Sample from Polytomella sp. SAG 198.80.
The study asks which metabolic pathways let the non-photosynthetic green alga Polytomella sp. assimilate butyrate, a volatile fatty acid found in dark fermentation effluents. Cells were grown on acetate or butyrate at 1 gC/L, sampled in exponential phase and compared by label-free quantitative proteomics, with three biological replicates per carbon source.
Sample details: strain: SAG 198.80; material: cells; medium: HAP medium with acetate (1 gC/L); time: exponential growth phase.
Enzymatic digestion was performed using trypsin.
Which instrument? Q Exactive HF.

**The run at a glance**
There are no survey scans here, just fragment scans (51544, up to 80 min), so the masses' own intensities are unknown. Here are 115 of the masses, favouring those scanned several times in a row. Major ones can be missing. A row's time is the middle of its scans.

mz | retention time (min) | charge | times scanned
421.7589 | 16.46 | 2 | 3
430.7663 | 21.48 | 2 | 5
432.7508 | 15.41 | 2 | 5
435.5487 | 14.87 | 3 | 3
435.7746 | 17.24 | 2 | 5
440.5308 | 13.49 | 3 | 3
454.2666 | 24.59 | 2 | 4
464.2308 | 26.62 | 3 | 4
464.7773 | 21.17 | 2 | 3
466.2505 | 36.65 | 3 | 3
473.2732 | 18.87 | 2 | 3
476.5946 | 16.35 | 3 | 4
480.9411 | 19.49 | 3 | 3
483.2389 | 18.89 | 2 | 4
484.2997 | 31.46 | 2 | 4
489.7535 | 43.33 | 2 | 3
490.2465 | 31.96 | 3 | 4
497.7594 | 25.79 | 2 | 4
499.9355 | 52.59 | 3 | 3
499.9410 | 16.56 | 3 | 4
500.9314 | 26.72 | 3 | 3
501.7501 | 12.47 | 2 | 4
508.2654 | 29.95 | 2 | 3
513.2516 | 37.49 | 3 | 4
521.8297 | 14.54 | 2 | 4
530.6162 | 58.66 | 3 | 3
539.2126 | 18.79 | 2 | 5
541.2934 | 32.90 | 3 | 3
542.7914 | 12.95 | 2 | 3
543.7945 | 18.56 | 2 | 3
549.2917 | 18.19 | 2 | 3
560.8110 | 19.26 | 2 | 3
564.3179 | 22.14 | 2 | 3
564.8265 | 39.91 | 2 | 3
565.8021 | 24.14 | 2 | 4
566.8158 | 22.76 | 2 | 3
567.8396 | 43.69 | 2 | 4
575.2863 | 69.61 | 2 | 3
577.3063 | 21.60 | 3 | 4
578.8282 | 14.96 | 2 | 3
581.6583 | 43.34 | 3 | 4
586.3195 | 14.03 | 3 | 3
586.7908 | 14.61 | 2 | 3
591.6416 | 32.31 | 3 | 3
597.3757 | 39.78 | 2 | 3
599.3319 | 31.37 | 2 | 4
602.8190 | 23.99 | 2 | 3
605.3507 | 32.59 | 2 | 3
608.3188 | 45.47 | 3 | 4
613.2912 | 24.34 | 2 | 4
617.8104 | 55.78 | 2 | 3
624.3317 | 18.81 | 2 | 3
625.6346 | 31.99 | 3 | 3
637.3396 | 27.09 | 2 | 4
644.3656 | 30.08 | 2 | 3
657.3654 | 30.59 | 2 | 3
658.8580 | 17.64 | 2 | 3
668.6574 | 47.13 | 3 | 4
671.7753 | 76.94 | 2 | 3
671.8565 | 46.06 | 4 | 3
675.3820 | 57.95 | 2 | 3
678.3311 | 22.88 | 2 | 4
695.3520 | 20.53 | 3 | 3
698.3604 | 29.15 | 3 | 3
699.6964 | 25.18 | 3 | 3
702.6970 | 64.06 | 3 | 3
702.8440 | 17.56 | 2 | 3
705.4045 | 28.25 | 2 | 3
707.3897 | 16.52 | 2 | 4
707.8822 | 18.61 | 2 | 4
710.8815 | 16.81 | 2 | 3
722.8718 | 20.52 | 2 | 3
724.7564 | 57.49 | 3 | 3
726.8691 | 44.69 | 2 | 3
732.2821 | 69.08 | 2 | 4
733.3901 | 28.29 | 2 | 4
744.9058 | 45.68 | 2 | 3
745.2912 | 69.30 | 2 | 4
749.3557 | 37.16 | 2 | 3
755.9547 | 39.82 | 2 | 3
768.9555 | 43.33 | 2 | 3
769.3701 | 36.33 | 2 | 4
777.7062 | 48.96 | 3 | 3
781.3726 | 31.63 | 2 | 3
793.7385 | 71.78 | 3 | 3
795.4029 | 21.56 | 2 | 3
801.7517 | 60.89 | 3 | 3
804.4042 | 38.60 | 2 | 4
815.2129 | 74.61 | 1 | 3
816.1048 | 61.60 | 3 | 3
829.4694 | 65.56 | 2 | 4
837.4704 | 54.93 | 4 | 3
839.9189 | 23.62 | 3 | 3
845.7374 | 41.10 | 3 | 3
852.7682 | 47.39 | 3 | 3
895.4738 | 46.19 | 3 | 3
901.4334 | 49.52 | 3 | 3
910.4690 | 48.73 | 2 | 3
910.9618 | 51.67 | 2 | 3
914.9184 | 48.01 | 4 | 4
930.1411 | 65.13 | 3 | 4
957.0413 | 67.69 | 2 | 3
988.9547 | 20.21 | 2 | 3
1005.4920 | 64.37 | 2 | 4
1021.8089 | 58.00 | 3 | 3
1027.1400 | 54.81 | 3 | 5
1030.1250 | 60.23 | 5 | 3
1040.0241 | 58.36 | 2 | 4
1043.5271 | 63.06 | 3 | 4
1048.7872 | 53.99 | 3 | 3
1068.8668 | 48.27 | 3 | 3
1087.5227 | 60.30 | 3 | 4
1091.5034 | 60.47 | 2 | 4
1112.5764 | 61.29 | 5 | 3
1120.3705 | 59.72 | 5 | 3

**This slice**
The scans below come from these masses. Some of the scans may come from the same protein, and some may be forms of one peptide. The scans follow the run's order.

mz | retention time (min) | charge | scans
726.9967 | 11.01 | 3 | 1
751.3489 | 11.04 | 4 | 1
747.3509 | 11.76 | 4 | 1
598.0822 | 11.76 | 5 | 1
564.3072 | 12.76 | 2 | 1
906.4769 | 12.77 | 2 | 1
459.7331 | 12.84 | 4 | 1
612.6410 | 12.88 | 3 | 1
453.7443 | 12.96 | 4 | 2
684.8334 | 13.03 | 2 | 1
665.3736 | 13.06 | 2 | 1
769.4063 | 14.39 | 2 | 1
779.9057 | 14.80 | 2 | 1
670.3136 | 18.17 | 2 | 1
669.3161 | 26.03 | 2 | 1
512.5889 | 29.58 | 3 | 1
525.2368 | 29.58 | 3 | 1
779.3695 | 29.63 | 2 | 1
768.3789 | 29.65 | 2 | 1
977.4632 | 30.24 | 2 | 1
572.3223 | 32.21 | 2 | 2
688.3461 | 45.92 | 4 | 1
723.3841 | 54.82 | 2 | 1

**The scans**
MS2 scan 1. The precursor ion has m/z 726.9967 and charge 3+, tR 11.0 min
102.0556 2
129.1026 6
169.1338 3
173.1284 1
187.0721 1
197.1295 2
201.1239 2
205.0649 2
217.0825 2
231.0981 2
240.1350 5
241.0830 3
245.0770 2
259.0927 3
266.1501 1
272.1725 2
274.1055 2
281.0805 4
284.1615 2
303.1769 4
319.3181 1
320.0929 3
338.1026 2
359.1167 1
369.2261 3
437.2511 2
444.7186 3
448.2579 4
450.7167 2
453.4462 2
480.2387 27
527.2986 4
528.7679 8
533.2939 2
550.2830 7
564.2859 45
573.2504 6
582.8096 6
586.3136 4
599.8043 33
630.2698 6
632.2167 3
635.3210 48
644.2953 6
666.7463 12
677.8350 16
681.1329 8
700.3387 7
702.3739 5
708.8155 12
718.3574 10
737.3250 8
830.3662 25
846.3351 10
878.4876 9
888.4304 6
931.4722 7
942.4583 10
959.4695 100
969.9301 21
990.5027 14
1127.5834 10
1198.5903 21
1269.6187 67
Possible identities:
1. TVVHQHEGAPAAAPVSSSDGM[+15.9949]D	0.99
Peaks accounted for: 281.0805 [y2], 338.1026 [y3], 201.1239 [b2], 437.2511 [b4], 702.3739 [b6], 888.4304 [b8], 444.7186 [b8^2+], 959.4695 [b9], 480.2387 [b9^2+], 528.7679 [b10^2+], 564.2859 [b11^2+], 1198.5903 [b12], 599.8043 [b12^2+], 1269.6187 [b13], 635.3210 [b13^2+], 217.0825 [y2-64], 274.1055 [y3-64], 320.0929 [y3-18], 942.4583 [b9-17], 173.1284 [a2], 931.4722 [a9], 169.1338 [int(PV-28)], 187.0721 [int(EG)], 197.1295 [int(PV)], 205.0649 [int(GM[+15.9949])], 240.1350 [int(APA)], 266.1501 [int(PVS-18)], 284.1615 [int(PVS)], 573.2504 [int(PVSSSD)], 102.0556 [immonium E]

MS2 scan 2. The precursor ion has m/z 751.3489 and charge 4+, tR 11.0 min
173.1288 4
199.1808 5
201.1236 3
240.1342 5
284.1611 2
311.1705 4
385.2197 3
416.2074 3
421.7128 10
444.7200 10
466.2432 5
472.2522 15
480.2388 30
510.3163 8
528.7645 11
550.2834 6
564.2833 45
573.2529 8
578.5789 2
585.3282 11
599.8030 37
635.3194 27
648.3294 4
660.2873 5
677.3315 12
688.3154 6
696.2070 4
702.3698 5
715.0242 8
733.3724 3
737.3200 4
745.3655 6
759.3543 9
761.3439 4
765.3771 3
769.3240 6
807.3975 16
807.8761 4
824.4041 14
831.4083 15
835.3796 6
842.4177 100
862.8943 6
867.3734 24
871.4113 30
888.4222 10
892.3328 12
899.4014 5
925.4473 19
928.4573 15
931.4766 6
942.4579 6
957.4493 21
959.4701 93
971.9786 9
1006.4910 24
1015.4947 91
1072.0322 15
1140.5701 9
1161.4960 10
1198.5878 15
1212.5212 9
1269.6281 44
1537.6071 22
Against scan 1, this peptide measures about 823.40 Da heavier. Recurring here: scan 1's b9, b9^2+, b10^2+, b11^2+, b12, b12^2+, b13 and b13^2+. Shifted by that mass: scan 1's y3 to 1161.4960 (y10 here).
Possible identities:
1. TVVHQHEGAPAAAPVSSSDGM[+15.9949]DPC[+57.0215]ISHTK	0.99
Peaks accounted for: 385.2197 [y3], 472.2522 [y4], 585.3282 [y5], 745.3655 [y6], 842.4177 [y7], 421.7128 [y7^2+], 957.4493 [y8], 1161.4960 [y10], 1537.6071 [y14], 769.3240 [y14^2+], 867.3734 [y16^2+], 578.5789 [y16^3+], 201.1236 [b2], 702.3698 [b6], 831.4083 [b7], 416.2074 [b7^2+], 888.4222 [b8], 444.7200 [b8^2+], 959.4701 [b9], 480.2388 [b9^2+], 528.7645 [b10^2+], 564.2833 [b11^2+], 1198.5878 [b12], 599.8030 [b12^2+], 1269.6281 [b13], 635.3194 [b13^2+], 733.3724 [b15^2+], 284.1611 [y5-18^2+], 824.4041 [y7-18], 737.3200 [y14-64^2+], 835.3796 [y16-64^2+], 871.4113 [b8-17], 942.4579 [b9-17], 173.1288 [a2], 931.4766 [a9], 240.1342 [int(APA)], 311.1705 [int(APAA)], 573.2529 [int(PVSSSD)]

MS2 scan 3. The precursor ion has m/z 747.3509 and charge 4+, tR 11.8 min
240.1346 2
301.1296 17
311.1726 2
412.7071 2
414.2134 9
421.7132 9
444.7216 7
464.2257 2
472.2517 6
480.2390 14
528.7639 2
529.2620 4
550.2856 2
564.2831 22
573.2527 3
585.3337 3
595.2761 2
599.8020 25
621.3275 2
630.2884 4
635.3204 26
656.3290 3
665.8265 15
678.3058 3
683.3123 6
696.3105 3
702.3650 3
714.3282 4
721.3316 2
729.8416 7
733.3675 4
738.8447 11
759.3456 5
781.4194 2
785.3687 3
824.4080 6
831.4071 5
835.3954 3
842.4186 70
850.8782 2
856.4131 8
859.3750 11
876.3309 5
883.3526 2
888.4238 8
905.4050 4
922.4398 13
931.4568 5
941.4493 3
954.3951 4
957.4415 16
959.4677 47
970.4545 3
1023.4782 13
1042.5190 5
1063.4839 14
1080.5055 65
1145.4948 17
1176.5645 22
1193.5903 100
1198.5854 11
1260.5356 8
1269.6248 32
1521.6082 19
Relative to scan 2, the neutral mass is about 15.99 Da lighter. The peaks in common include that scan's b13, b13^2+, b15^2+, y4, y5, y7, y7^2+ and y8. Moved by the same mass, divided by the ion's charge: scan 2's y10 to 1145.4948, y14 to 1521.6082, y16^2+ to 859.3750.
Possible identities:
1. TVVHQHEGAPAAAPVSSSDGMDPC[+57.0215]ISHTK	0.99
Peaks accounted for: 472.2517 [y4], 585.3337 [y5], 842.4186 [y7], 421.7132 [y7^2+], 957.4415 [y8], 1145.4948 [y10], 573.2527 [y10^2+], 1260.5356 [y11], 1521.6082 [y14], 859.3750 [y16^2+], 702.3650 [b6], 831.4071 [b7], 888.4238 [b8], 444.7216 [b8^2+], 959.4677 [b9], 480.2390 [b9^2+], 528.7639 [b10^2+], 564.2831 [b11^2+], 1198.5854 [b12], 599.8020 [b12^2+], 1269.6248 [b13], 635.3204 [b13^2+], 733.3675 [b15^2+], 824.4080 [y7-18], 412.7071 [y7-18^2+], 850.8782 [y16-17^2+], 941.4493 [b9-18], 240.1346 [int(APA)], 311.1726 [int(APAA)], 696.3105 [int(PC[+57.0215]ISHT)]

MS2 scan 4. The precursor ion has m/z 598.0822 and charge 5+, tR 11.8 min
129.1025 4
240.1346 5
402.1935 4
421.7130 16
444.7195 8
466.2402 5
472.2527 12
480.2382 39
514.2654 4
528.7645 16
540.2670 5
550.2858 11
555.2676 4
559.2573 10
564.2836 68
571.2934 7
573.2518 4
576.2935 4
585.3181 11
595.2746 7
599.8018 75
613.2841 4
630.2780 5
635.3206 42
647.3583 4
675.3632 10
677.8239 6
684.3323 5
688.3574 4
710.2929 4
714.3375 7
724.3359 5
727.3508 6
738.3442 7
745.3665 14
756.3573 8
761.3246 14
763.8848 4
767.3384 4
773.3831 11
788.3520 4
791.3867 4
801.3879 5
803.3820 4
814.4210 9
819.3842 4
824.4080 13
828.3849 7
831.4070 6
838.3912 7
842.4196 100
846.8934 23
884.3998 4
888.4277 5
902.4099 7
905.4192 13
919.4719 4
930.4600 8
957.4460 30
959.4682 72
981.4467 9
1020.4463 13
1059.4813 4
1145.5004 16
Same neutral mass as scan 3, in a different charge state and at about the same time. Shared peaks include scan 3's b12^2+, b13^2+, y4, y7, y7^2+, y8, y10 and y10^2+.
Possible identities:
1. TVVHQHEGAPAAAPVSSSDGMDPC[+57.0215]ISHTK	0.99
Peaks accounted for: 472.2527 [y4], 745.3665 [y6], 842.4196 [y7], 421.7130 [y7^2+], 957.4460 [y8], 1145.5004 [y10], 573.2518 [y10^2+], 761.3246 [y14^2+], 831.4070 [b7], 888.4277 [b8], 444.7195 [b8^2+], 959.4682 [b9], 480.2382 [b9^2+], 528.7645 [b10^2+], 564.2836 [b11^2+], 599.8018 [b12^2+], 635.3206 [b13^2+], 576.2935 [b18^3+], 129.1025 [y1-18], 727.3508 [y6-18], 824.4080 [y7-18], 240.1346 [int(APA)]

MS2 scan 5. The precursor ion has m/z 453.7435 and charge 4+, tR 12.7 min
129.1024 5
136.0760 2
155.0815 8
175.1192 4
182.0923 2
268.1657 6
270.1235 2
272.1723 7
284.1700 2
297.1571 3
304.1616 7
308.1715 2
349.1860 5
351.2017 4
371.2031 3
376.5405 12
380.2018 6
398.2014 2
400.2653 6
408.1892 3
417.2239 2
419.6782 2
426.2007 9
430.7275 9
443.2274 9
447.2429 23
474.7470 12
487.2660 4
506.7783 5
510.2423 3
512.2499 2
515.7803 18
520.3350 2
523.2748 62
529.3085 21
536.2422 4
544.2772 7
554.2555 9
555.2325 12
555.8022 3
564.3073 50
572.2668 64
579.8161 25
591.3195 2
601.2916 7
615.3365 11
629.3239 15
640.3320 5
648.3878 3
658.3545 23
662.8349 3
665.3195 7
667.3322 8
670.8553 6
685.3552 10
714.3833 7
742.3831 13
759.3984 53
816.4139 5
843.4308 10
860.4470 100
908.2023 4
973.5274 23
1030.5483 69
Possible identities:
1. KGEQELPGLTTEEKPR	0.99
Peaks accounted for: 175.1192 [y1], 272.1723 [y2], 400.2653 [y3], 529.3085 [y4], 658.3545 [y5], 759.3984 [y6], 380.2018 [y6^2+], 860.4470 [y7], 430.7275 [y7^2+], 973.5274 [y8], 487.2660 [y8^2+], 1030.5483 [y9], 515.7803 [y9^2+], 564.3073 [y10^2+], 376.5405 [y10^3+], 443.2274 [b4], 572.2668 [b5], 685.3552 [b6], 371.2031 [y6-18^2+], 843.4308 [y7-17], 506.7783 [y9-18^2+], 297.1571 [b3-18], 426.2007 [b4-17], 554.2555 [b5-18], 155.0815 [int(PG)], 268.1657 [int(LPG)]

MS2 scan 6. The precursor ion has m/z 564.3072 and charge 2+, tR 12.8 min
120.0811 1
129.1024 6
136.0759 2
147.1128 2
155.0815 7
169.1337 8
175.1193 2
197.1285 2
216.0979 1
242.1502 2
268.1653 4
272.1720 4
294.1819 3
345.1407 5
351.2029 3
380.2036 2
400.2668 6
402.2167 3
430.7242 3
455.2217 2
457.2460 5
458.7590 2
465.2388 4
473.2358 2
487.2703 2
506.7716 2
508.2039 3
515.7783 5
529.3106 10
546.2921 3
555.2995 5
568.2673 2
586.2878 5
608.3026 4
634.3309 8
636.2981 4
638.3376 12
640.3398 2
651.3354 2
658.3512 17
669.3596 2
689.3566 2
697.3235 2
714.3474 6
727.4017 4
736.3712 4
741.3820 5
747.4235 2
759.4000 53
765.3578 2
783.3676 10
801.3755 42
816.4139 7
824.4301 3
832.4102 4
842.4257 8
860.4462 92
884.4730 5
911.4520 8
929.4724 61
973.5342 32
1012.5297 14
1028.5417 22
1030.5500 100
Against scan 5, the neutral mass is about 684.35 Da lighter. The peaks in common include scan 5's y6, y6^2+, y7, y7^2+, y8, y8^2+, y9 and y9^2+.
Possible identities:
1. PGLTTEEKPR	0.99
Peaks accounted for: 175.1193 [y1], 272.1720 [y2], 400.2668 [y3], 529.3106 [y4], 658.3512 [y5], 759.4000 [y6], 380.2036 [y6^2+], 860.4462 [y7], 430.7242 [y7^2+], 973.5342 [y8], 487.2703 [y8^2+], 1030.5500 [y9], 515.7783 [y9^2+], 155.0815 [b2], 268.1653 [b3], 640.3398 [y5-18], 741.3820 [y6-18], 506.7716 [y9-18^2+], 351.2029 [b4-18], 555.2995 [precursor-18^2+]

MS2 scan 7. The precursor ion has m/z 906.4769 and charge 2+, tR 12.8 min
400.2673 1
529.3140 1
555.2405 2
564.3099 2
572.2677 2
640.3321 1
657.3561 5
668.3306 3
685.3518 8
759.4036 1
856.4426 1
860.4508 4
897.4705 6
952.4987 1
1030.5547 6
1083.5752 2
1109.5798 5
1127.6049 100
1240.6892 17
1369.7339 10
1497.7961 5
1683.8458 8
The same neutral mass as scan 5, in a different charge state and at about the same time. Shared peaks include scan 5's b5, b6, y3, y4, y6, y7, y9 and y10^2+.
Possible identities:
1. KGEQELPGLTTEEKPR	0.99
Peaks accounted for: 400.2673 [y3], 529.3140 [y4], 759.4036 [y6], 860.4508 [y7], 1030.5547 [y9], 1127.6049 [y10], 564.3099 [y10^2+], 1240.6892 [y11], 1369.7339 [y12], 1497.7961 [y13], 1683.8458 [y15], 572.2677 [b5], 685.3518 [b6], 952.4987 [b9], 555.2405 [b5-17], 668.3306 [b6-17], 657.3561 [a6], 897.4705 [precursor-18^2+]

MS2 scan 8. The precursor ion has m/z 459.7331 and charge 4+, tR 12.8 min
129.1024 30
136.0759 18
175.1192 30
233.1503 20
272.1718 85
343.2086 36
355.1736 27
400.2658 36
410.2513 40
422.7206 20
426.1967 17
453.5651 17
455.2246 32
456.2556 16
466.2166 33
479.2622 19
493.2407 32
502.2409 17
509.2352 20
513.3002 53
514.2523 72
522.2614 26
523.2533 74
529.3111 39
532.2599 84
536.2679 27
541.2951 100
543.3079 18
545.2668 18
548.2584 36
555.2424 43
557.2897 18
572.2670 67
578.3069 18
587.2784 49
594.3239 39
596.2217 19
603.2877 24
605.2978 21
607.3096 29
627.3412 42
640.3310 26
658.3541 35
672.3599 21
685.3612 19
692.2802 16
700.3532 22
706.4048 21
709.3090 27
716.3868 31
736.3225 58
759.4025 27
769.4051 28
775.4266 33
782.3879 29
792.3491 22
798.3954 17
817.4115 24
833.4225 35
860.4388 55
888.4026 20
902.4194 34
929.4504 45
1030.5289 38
Against scan 5, this peptide measures about 23.96 Da heavier. The peaks in common include scan 5's y1, y2, y3, y4, y5, y6 and y7. Moved by the same mass: scan 5's b5 to 596.2217, b6 to 709.3090.
Possible identities:
1. KGEQELPGLTTEEKPR plus an aluminium ion in place of three protons (+23.958 Da), site not determined	0.90
Peaks accounted for: 175.1192 [y1], 272.1718 [y2], 400.2658 [y3], 529.3111 [y4], 658.3541 [y5], 759.4025 [y6], 860.4388 [y7], 685.3612 [y12^2+], 596.2217 [b5], 709.3090 [b6], 522.2614 [b14^3+], 640.3310 [y5-18], 692.2802 [b6-17], 455.2246 [precursor-18^4+]

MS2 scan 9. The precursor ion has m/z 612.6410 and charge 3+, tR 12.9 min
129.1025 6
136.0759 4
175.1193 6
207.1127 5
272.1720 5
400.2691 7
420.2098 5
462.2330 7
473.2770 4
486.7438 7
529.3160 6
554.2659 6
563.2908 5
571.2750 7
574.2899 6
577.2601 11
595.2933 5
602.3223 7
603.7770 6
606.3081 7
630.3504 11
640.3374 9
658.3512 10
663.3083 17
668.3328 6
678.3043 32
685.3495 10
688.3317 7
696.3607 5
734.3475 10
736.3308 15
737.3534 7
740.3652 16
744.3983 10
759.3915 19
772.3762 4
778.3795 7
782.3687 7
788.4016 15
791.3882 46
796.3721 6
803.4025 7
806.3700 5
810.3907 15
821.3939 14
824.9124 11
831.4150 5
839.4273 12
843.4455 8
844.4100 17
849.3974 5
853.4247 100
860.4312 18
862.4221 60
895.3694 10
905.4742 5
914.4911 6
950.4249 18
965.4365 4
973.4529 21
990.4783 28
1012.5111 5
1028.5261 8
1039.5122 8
Possible identities: unknown

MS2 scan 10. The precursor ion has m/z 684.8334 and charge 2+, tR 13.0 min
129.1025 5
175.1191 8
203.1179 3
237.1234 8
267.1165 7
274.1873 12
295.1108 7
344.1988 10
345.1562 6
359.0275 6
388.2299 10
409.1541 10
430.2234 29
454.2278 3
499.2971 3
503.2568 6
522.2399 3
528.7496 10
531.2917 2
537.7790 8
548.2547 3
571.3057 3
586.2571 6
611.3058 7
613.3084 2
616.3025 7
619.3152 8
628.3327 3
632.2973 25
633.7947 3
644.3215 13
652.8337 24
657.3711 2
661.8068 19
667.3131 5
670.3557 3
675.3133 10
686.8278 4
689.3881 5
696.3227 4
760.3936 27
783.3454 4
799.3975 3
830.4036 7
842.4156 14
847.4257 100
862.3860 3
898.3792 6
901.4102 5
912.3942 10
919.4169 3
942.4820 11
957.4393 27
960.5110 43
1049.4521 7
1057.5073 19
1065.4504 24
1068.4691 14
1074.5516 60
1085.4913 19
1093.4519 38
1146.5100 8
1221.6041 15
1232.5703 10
Possible identities:
1. M[+15.9949]FNLSKEDNVR	0.99
Peaks accounted for: 175.1191 [y1], 274.1873 [y2], 388.2299 [y3], 503.2568 [y4], 632.2973 [y5], 760.3936 [y6], 847.4257 [y7], 960.5110 [y8], 1074.5516 [y9], 537.7790 [y9^2+], 295.1108 [b2], 409.1541 [b3], 522.2399 [b4], 830.4036 [y7-17], 345.1562 [b3-64], 267.1165 [a2], 652.8337 [precursor-64^2+]

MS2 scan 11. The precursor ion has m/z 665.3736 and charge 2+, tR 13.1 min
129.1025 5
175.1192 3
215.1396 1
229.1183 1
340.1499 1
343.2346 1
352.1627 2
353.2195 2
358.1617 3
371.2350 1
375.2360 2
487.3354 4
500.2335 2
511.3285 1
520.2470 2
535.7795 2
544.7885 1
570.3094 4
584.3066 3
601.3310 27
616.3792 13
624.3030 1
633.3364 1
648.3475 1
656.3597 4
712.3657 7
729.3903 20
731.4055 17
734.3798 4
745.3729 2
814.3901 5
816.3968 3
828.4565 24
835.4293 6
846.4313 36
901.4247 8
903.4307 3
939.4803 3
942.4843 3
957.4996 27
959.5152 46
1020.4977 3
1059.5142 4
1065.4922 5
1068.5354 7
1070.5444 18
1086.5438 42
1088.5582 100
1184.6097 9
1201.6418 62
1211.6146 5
Possible identities:
1. KLEIDDEAKLR	0.99
Peaks accounted for: 175.1192 [y1], 487.3354 [y4], 616.3792 [y5], 731.4055 [y6], 846.4313 [y7], 959.5152 [y8], 1088.5582 [y9], 544.7885 [y9^2+], 1201.6418 [y10], 601.3310 [y10^2+], 942.4843 [y8-17], 1070.5444 [y9-18], 535.7795 [y9-18^2+], 1184.6097 [y10-17], 353.2195 [b3-18], 343.2346 [a3], 229.1183 [int(ID)], 340.1499 [int(EID-18)], 358.1617 [int(EID)]
Likely also present: AAVEEVQPETVR (2+), giving 375.2360 [y3], 500.2335 [b5], 729.3903 [y6], 828.4565 [y7], 957.4996 [y8], 1086.5438 [y9]

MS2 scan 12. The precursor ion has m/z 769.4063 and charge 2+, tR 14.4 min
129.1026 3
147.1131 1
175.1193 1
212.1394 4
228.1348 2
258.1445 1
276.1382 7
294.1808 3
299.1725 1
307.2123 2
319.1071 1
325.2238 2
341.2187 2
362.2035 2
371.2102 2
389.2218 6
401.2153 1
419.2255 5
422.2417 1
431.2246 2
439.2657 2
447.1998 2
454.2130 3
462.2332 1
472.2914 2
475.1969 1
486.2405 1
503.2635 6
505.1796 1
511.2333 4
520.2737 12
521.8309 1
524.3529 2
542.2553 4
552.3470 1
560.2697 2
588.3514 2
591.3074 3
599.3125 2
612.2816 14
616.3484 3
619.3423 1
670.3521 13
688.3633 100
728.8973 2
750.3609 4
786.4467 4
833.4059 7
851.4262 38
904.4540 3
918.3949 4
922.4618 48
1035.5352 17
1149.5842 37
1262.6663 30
Possible identities:
1. M[+15.9949]KLNIAYPATGSQK	0.99
Peaks accounted for: 147.1131 [y1], 362.2035 [y3], 419.2255 [y4], 520.2737 [y5], 591.3074 [y6], 688.3633 [y7], 851.4262 [y8], 922.4618 [y9], 1149.5842 [y11], 1262.6663 [y12], 276.1382 [b2], 389.2218 [b3], 503.2635 [b4], 616.3484 [b5], 129.1026 [y1-18], 258.1445 [y2-17], 401.2153 [y4-18], 904.4540 [y9-18], 212.1394 [b2-64], 325.2238 [b3-64], 371.2102 [b3-18], 439.2657 [b4-64], 486.2405 [b4-17], 552.3470 [b5-64], 670.3521 [b6-17], 786.4467 [b7-64], 588.3514 [a5], 228.1348 [int(LN)], 299.1725 [int(NIA)], 341.2187 [int(LNI)], 462.2332 [int(NIAY)], 542.2553 [int(PATGSQ)]

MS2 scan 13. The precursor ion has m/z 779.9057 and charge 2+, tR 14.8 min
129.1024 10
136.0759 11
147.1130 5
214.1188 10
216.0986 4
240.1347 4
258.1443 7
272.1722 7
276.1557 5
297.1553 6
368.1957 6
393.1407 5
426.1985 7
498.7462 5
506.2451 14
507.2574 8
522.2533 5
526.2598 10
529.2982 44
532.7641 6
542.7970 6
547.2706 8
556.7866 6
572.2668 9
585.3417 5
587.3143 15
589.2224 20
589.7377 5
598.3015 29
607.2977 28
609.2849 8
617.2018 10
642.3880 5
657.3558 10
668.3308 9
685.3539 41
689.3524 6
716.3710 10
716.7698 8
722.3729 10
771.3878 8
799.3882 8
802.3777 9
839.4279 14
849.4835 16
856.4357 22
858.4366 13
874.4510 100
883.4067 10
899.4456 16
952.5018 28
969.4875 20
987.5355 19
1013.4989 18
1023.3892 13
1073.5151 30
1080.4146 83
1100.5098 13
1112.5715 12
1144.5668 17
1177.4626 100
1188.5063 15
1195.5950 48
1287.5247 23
Against scan 7, the neutral mass is about 253.14 Da lighter. Shared peaks include scan 7's b5, b6 and b9. Moved by the same mass: scan 7's y7 to 607.2977 (y5 here), y10 to 874.4510 (y8 here), y11 to 987.5355 (y9 here).
Possible identities:
1. KGEQELPGLTTEEK	0.99
Peaks accounted for: 147.1130 [y1], 276.1557 [y2], 506.2451 [y4], 607.2977 [y5], 874.4510 [y8], 987.5355 [y9], 572.2668 [b5], 685.3539 [b6], 839.4279 [b8], 952.5018 [b9], 129.1024 [y1-18], 258.1443 [y2-18], 856.4357 [y8-18], 297.1553 [b3-18], 426.1985 [b4-17], 668.3308 [b6-17], 657.3558 [a6], 771.3878 [precursor-17^2+]

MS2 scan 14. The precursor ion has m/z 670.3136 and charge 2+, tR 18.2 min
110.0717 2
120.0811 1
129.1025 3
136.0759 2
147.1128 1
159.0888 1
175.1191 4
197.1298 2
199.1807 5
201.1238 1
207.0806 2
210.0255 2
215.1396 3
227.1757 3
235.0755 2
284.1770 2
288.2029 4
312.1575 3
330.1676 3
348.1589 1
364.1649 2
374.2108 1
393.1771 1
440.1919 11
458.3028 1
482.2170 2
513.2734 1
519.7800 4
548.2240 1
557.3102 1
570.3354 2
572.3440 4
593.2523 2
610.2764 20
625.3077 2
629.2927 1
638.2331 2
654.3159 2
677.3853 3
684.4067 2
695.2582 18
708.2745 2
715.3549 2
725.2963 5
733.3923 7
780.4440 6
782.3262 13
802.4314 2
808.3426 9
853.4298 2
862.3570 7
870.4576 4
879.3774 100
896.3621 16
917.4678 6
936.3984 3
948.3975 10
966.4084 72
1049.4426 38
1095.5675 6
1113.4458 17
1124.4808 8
Possible identities:
1. LLM[+15.9949]SPGDQC[+57.0215]FR	0.99
Peaks accounted for: 175.1191 [y1], 482.2170 [y3], 610.2764 [y4], 725.2963 [y5], 782.3262 [y6], 879.3774 [y7], 440.1919 [y7^2+], 966.4084 [y8], 1113.4458 [y9], 227.1757 [b2], 374.2108 [b3], 593.2523 [y4-17], 708.2745 [y5-17], 862.3570 [y7-17], 948.3975 [y8-18], 1049.4426 [y9-64], 548.2240 [y9-18^2+], 199.1807 [a2], 207.0806 [int(M[+15.9949]S-28)], 235.0755 [int(M[+15.9949]S)], 348.1589 [int(LM[+15.9949]S)], 120.0811 [immonium F]

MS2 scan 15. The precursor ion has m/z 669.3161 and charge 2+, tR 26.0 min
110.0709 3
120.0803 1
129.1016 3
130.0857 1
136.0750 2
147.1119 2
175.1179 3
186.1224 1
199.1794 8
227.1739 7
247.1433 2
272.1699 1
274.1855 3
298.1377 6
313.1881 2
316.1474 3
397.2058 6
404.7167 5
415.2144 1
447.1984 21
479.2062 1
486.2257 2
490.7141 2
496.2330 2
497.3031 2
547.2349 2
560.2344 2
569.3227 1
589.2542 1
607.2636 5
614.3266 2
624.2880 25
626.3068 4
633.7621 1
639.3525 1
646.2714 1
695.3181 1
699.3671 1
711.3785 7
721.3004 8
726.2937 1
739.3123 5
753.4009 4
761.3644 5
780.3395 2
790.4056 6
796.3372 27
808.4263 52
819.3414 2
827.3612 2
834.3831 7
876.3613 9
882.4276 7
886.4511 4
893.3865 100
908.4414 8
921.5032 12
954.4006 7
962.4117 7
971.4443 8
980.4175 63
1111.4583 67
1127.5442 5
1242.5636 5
Compared with scan 14, the neutral mass is about 1.99 Da lighter. Shared peaks include that scan's b2 and y1. Moved by the same mass: that scan's y9 to 1111.4583.
Possible identities:
1. LLMSPGDQC[+71.0371]FR	0.75
Peaks accounted for: 175.1179 [y1], 496.2330 [y3], 624.2880 [y4], 739.3123 [y5], 796.3372 [y6], 893.3865 [y7], 447.1984 [y7^2+], 980.4175 [y8], 490.7141 [y8^2+], 1111.4583 [y9], 227.1739 [b2], 479.2062 [y3-17], 607.2636 [y4-17], 721.3004 [y5-18], 876.3613 [y7-17], 962.4117 [y8-18], 199.1794 [a2], 120.0803 [immonium F]

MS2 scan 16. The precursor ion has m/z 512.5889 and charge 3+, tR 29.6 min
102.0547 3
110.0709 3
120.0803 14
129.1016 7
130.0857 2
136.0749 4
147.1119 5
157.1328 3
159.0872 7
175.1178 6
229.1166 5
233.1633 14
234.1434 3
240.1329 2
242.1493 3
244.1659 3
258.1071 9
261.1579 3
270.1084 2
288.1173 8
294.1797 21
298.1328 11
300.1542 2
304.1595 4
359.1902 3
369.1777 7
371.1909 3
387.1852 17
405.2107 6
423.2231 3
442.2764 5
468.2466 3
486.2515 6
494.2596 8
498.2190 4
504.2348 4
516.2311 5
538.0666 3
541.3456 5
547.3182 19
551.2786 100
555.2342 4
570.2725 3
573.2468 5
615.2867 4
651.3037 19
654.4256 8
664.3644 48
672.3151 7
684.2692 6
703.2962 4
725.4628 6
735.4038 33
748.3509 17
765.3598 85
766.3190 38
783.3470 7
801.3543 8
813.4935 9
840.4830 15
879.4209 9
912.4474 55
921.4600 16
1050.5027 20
Possible identities:
1. VSAEVEGEALGAEFK	0.99
Peaks accounted for: 147.1119 [y1], 294.1797 [y2], 423.2231 [y3], 494.2596 [y4], 551.2786 [y5], 664.3644 [y6], 735.4038 [y7], 921.4600 [y9], 1050.5027 [y10], 387.1852 [b4], 486.2515 [b5], 615.2867 [b6], 672.3151 [b7], 801.3543 [b8], 129.1016 [y1-18], 130.0857 [y1-17], 405.2107 [y3-18], 240.1329 [b3-18], 369.1777 [b4-18], 468.2466 [b5-18], 783.3470 [b8-18], 359.1902 [a4], 229.1166 [int(EV)], 242.1493 [int(ALG)], 258.1071 [int(GEA)], 270.1084 [int(SAE-18)], 288.1173 [int(SAE)], 300.1542 [int(AEV)], 371.1909 [int(GEAL)], 102.0547 [immonium E], 120.0803 [immonium F]

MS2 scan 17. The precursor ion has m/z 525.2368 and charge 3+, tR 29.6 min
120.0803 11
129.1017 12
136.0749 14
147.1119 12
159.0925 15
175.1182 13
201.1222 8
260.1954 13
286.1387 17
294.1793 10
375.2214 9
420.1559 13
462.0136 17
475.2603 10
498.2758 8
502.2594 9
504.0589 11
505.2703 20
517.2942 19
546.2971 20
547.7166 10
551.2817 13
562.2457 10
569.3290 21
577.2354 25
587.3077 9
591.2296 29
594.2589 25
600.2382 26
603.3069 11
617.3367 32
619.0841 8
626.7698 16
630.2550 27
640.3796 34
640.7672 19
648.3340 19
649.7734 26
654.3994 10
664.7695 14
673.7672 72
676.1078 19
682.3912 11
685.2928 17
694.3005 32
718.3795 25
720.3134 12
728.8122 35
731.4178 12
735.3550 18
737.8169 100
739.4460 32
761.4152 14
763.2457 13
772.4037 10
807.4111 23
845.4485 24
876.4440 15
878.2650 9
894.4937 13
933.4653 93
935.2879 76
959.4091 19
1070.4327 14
Compared with scan 16, the neutral mass is about 37.94 Da heavier. Shared peaks include scan 16's y1, y2 and y5. Shifted by that mass: scan 16's y9 to 959.4091.
Possible identities:
1. VSAEVEGEALGAEFK + a calcium ion in place of two protons (+37.947 Da) (site open)	0.90
Peaks accounted for: 147.1119 [y1], 294.1793 [y2], 551.2817 [y5], 959.4091 [y9], 594.2589 [y11^2+], 694.3005 [y13^2+], 737.8169 [y14^2+], 129.1017 [y1-18], 718.3795 [y7-17], 1070.4327 [y10-18], 649.7734 [y12-18^2+], 685.2928 [y13-18^2+], 728.8122 [y14-18^2+], 286.1387 [int(VEG)], 120.0803 [immonium F]

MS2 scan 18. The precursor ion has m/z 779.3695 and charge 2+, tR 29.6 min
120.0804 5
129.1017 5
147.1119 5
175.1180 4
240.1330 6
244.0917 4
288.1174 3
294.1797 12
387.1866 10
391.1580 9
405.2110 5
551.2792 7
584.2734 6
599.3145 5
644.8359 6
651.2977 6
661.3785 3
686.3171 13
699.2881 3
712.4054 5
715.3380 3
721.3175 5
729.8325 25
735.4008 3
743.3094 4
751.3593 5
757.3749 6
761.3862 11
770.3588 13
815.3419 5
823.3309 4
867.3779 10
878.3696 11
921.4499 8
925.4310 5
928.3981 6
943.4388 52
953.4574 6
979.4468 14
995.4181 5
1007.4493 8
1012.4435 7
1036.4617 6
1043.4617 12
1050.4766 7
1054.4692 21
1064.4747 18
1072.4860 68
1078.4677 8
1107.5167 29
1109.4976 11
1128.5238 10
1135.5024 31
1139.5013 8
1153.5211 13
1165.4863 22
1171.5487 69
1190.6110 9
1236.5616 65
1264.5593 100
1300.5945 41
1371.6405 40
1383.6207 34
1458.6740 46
Relative to scan 16, the neutral mass is about 21.98 Da heavier. The peaks in common include that scan's b4, y1, y2, y5 and y7. Moved by the same mass: that scan's b8 to 823.3309, y9 to 943.4388, y10 to 1072.4860.
Possible identities:
1. VSAEVEGEALGAEFK with a sodium ion in place of a proton (+21.982 Da) (unlocalised)	0.90
Peaks accounted for: 147.1119 [y1], 294.1797 [y2], 551.2792 [y5], 735.4008 [y7], 943.4388 [y9], 1072.4860 [y10], 1171.5487 [y11], 1300.5945 [y12], 1371.6405 [y13], 686.3171 [y13^2+], 1458.6740 [y14], 729.8325 [y14^2+], 387.1866 [b4], 823.3309 [b8], 1007.4493 [b10], 1064.4747 [b11], 1135.5024 [b12], 1264.5593 [b13], 129.1017 [y1-18], 405.2110 [y3-18], 925.4310 [y9-18], 1054.4692 [y10-18], 1153.5211 [y11-18], 721.3175 [y14-17^2+], 240.1330 [b3-18], 1107.5167 [a12], 1236.5616 [a13], 770.3588 [precursor-18^2+], 288.1174 [int(SAE)], 120.0804 [immonium F]

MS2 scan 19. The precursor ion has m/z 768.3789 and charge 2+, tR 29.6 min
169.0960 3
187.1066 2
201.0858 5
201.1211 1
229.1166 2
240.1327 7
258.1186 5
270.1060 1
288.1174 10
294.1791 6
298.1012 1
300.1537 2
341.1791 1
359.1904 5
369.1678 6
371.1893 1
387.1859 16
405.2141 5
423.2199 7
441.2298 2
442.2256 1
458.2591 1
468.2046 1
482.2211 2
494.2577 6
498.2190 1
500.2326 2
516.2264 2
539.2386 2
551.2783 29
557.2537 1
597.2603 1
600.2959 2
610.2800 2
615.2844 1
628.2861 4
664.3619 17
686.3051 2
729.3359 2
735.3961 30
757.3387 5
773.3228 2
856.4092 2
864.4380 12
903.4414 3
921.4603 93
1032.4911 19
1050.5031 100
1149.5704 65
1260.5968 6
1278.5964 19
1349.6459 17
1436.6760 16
The same neutral mass as scan 16, at another charge and at about the same time. Shared peaks include scan 16's y2, y3, y4, y5, y6, y7, y9 and y10.
Possible identities:
1. VSAEVEGEALGAEFK	0.99
Peaks accounted for: 294.1791 [y2], 423.2199 [y3], 494.2577 [y4], 551.2783 [y5], 664.3619 [y6], 735.3961 [y7], 864.4380 [y8], 921.4603 [y9], 1050.5031 [y10], 1149.5704 [y11], 1349.6459 [y13], 1436.6760 [y14], 187.1066 [b2], 387.1859 [b4], 405.2141 [y3-18], 1032.4911 [y10-18], 1260.5968 [y12-18], 169.0960 [b2-18], 240.1327 [b3-18], 359.1904 [a4], 201.0858 [int(AE)], 201.1211 [int(EV-28)], 229.1166 [int(EV)], 270.1060 [int(SAE-18)], 288.1174 [int(SAE)], 300.1537 [int(AEV)], 371.1893 [int(GEAL)]

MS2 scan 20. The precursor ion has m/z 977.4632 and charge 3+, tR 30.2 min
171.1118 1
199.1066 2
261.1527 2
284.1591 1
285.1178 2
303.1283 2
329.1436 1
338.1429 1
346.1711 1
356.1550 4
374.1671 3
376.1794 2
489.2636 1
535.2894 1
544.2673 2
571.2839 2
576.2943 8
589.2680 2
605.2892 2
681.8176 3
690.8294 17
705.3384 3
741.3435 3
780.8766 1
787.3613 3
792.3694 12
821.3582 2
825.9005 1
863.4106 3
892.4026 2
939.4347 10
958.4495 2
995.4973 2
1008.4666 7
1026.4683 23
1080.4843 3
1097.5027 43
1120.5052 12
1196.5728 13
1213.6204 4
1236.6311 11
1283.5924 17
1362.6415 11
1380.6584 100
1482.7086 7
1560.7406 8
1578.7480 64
Possible identities: no confident match

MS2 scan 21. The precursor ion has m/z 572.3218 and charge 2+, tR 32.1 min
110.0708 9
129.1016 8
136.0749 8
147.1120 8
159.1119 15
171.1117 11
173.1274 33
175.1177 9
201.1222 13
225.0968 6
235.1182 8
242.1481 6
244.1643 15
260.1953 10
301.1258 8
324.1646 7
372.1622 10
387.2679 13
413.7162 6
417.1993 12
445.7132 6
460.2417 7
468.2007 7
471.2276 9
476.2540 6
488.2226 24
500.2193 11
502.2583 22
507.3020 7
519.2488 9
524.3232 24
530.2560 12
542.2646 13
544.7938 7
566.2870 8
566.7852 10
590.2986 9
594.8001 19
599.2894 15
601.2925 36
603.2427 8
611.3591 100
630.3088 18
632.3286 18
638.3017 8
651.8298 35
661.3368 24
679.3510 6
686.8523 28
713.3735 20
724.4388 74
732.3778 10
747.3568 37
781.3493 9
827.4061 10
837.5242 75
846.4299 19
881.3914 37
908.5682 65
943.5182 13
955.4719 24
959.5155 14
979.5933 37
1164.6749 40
Possible identities:
1. LALVDLAGSER	0.90
Peaks accounted for: 175.1177 [y1], 519.2488 [y5], 632.3286 [y6], 747.3568 [y7], 846.4299 [y8], 959.5155 [y9]

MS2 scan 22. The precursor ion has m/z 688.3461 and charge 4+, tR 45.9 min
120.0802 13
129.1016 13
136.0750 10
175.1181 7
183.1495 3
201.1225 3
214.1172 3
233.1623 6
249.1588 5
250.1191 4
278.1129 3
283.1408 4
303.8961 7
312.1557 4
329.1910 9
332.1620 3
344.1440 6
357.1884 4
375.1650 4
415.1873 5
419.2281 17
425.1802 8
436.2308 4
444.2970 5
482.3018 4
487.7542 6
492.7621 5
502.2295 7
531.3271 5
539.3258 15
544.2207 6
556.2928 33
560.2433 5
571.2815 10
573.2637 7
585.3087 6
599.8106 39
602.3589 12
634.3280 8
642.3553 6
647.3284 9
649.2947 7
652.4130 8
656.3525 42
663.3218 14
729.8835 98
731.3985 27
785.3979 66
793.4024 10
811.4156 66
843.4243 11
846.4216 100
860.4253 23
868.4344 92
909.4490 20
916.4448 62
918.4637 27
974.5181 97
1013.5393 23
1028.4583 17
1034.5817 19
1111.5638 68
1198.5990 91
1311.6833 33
Possible identities:
1. LKDVEAEMVNYFLSHKDEASVGLR	0.99
Peaks accounted for: 175.1181 [y1], 444.2970 [y4], 531.3271 [y5], 602.3589 [y6], 731.3985 [y7], 846.4216 [y8], 974.5181 [y9], 487.7542 [y9^2+], 1111.5638 [y10], 556.2928 [y10^2+], 1198.5990 [y11], 599.8106 [y11^2+], 1311.6833 [y12], 729.8835 [y13^2+], 811.4156 [y14^2+], 868.4344 [y15^2+], 585.3087 [b5], 656.3525 [b6], 785.3979 [b7], 916.4448 [b8], 909.4490 [y16-17^2+], 201.1225 [int(LS)], 214.1172 [int(VN)], 250.1191 [int(NY-28)], 278.1129 [int(NY)], 344.1440 [int(DVE)], 425.1802 [int(NYF)], 120.0802 [immonium F], 136.0750 [immonium Y]

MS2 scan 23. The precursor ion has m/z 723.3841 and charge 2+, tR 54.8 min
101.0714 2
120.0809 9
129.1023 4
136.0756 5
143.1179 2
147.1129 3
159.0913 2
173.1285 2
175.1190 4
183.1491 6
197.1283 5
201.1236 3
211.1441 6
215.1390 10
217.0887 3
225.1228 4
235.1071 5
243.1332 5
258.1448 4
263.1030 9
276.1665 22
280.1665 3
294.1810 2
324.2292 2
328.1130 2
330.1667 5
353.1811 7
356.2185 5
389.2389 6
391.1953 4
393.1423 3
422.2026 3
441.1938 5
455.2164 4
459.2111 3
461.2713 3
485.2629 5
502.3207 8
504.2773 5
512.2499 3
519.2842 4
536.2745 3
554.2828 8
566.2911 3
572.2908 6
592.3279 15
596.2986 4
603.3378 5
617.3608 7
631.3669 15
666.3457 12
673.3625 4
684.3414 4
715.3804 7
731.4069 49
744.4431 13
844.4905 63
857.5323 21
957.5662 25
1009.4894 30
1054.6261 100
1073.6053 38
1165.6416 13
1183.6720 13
Possible identities:
1. FDEPLLNILDTR	0.99
Peaks accounted for: 175.1190 [y1], 276.1665 [y2], 391.1953 [y3], 504.2773 [y4], 617.3608 [y5], 731.4069 [y6], 844.4905 [y7], 957.5662 [y8], 1054.6261 [y9], 1183.6720 [y10], 263.1030 [b2], 235.1071 [a2], 183.1491 [int(PL-28)], 211.1441 [int(PL)], 324.2292 [int(PLL)], 330.1667 [int(LDT)], 455.2164 [int(DEPL)], 120.0809 [immonium F]
Likely also present: ELQSELIELLEK (2+), giving 147.1129 [y1], 243.1332 [b2], 389.2389 [y3], 502.3207 [y4], 631.3669 [y5], 857.5323 [y7], 1073.6053 [y9]

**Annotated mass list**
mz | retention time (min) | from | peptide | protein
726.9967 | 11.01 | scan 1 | TVVHQHEGAPAAAPVSSSDGM[+15.9949]D | CHCH domain-containing protein (A0A7S0YJP9)
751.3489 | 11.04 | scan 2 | TVVHQHEGAPAAAPVSSSDGM[+15.9949]DPC[+57.0215]ISHTK | CHCH domain-containing protein (A0A7S0YJP9)
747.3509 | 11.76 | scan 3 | TVVHQHEGAPAAAPVSSSDGMDPC[+57.0215]ISHTK | CHCH domain-containing protein (A0A7S0YJP9)
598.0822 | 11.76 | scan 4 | TVVHQHEGAPAAAPVSSSDGMDPC[+57.0215]ISHTK | CHCH domain-containing protein (A0A7S0YJP9)
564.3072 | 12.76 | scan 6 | PGLTTEEKPR | 40S ribosomal protein S6 (A0A7S0UK36)
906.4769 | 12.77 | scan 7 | KGEQELPGLTTEEKPR | 40S ribosomal protein S6 (A0A7S0UK36)
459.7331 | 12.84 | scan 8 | KGEQELPGLTTEEKPR + an aluminium ion in place of three protons (+23.958 Da) (site open) | 40S ribosomal protein S6 (A0A7S0UK36)
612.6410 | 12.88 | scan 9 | no label | -
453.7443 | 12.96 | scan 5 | KGEQELPGLTTEEKPR | 40S ribosomal protein S6 (A0A7S0UK36)
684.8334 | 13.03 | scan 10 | M[+15.9949]FNLSKEDNVR | 40S ribosomal protein S6 (A0A7S0UK36)
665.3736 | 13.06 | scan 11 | KLEIDDEAKLR | 40S ribosomal protein S6 (A0A7S0UK36)
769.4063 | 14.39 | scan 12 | M[+15.9949]KLNIAYPATGSQK | 40S ribosomal protein S6 (A0A7S0UK36)
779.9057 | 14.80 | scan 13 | KGEQELPGLTTEEK | 40S ribosomal protein S6 (A0A7S0UK36)
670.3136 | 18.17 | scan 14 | LLM[+15.9949]SPGDQC[+57.0215]FR | 40S ribosomal protein S6 (A0A7S0UK36)
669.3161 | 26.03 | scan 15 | LLMSPGDQC[+71.0371]FR (uncertain) | 40S ribosomal protein S6 (A0A7S0UK36), if the peptide is right
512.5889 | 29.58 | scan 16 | VSAEVEGEALGAEFK | 40S ribosomal protein S6 (A0A7S0UK36)
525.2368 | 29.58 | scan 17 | VSAEVEGEALGAEFK plus a calcium ion in place of two protons (+37.947 Da), site not determined | 40S ribosomal protein S6 (A0A7S0UK36)
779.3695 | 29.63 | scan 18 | VSAEVEGEALGAEFK with a sodium ion in place of a proton (+21.982 Da) (unlocalised) | 40S ribosomal protein S6 (A0A7S0UK36)
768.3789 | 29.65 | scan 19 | VSAEVEGEALGAEFK | 40S ribosomal protein S6 (A0A7S0UK36)
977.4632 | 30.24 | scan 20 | no label | -
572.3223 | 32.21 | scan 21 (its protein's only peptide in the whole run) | LALVDLAGSER | Kinesin-like protein (A0A7S0V1L1) (rests on one peptide)
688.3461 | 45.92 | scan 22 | LKDVEAEMVNYFLSHKDEASVGLR | Uncharacterized protein (A0A7S0VE56)
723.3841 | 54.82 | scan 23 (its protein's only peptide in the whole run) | FDEPLLNILDTR | Uncharacterized protein (A0A7S0UQN4) (rests on one peptide)

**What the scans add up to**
- Scans 1, 2, 3 and 4: 2 peptides of CHCH domain-containing protein (PPAR00522_LOCUS16366, A0A7S0YJP9, Polytomella parva). These scans cover residues 114-142 of its 171 residues.
- Scans 5, 6, 7, 8, 10, 11, 12, 13, 14, 16, 17, 18 and 19: 8 peptides of 40S ribosomal protein S6 (PPAR00522_LOCUS1364, A0A7S0UK36, Polytomella parva). These scans cover residues 1-25, 32-46, 75-85, 118-133 and 146-156 of its 250 residues. Scan 15 may belong here too.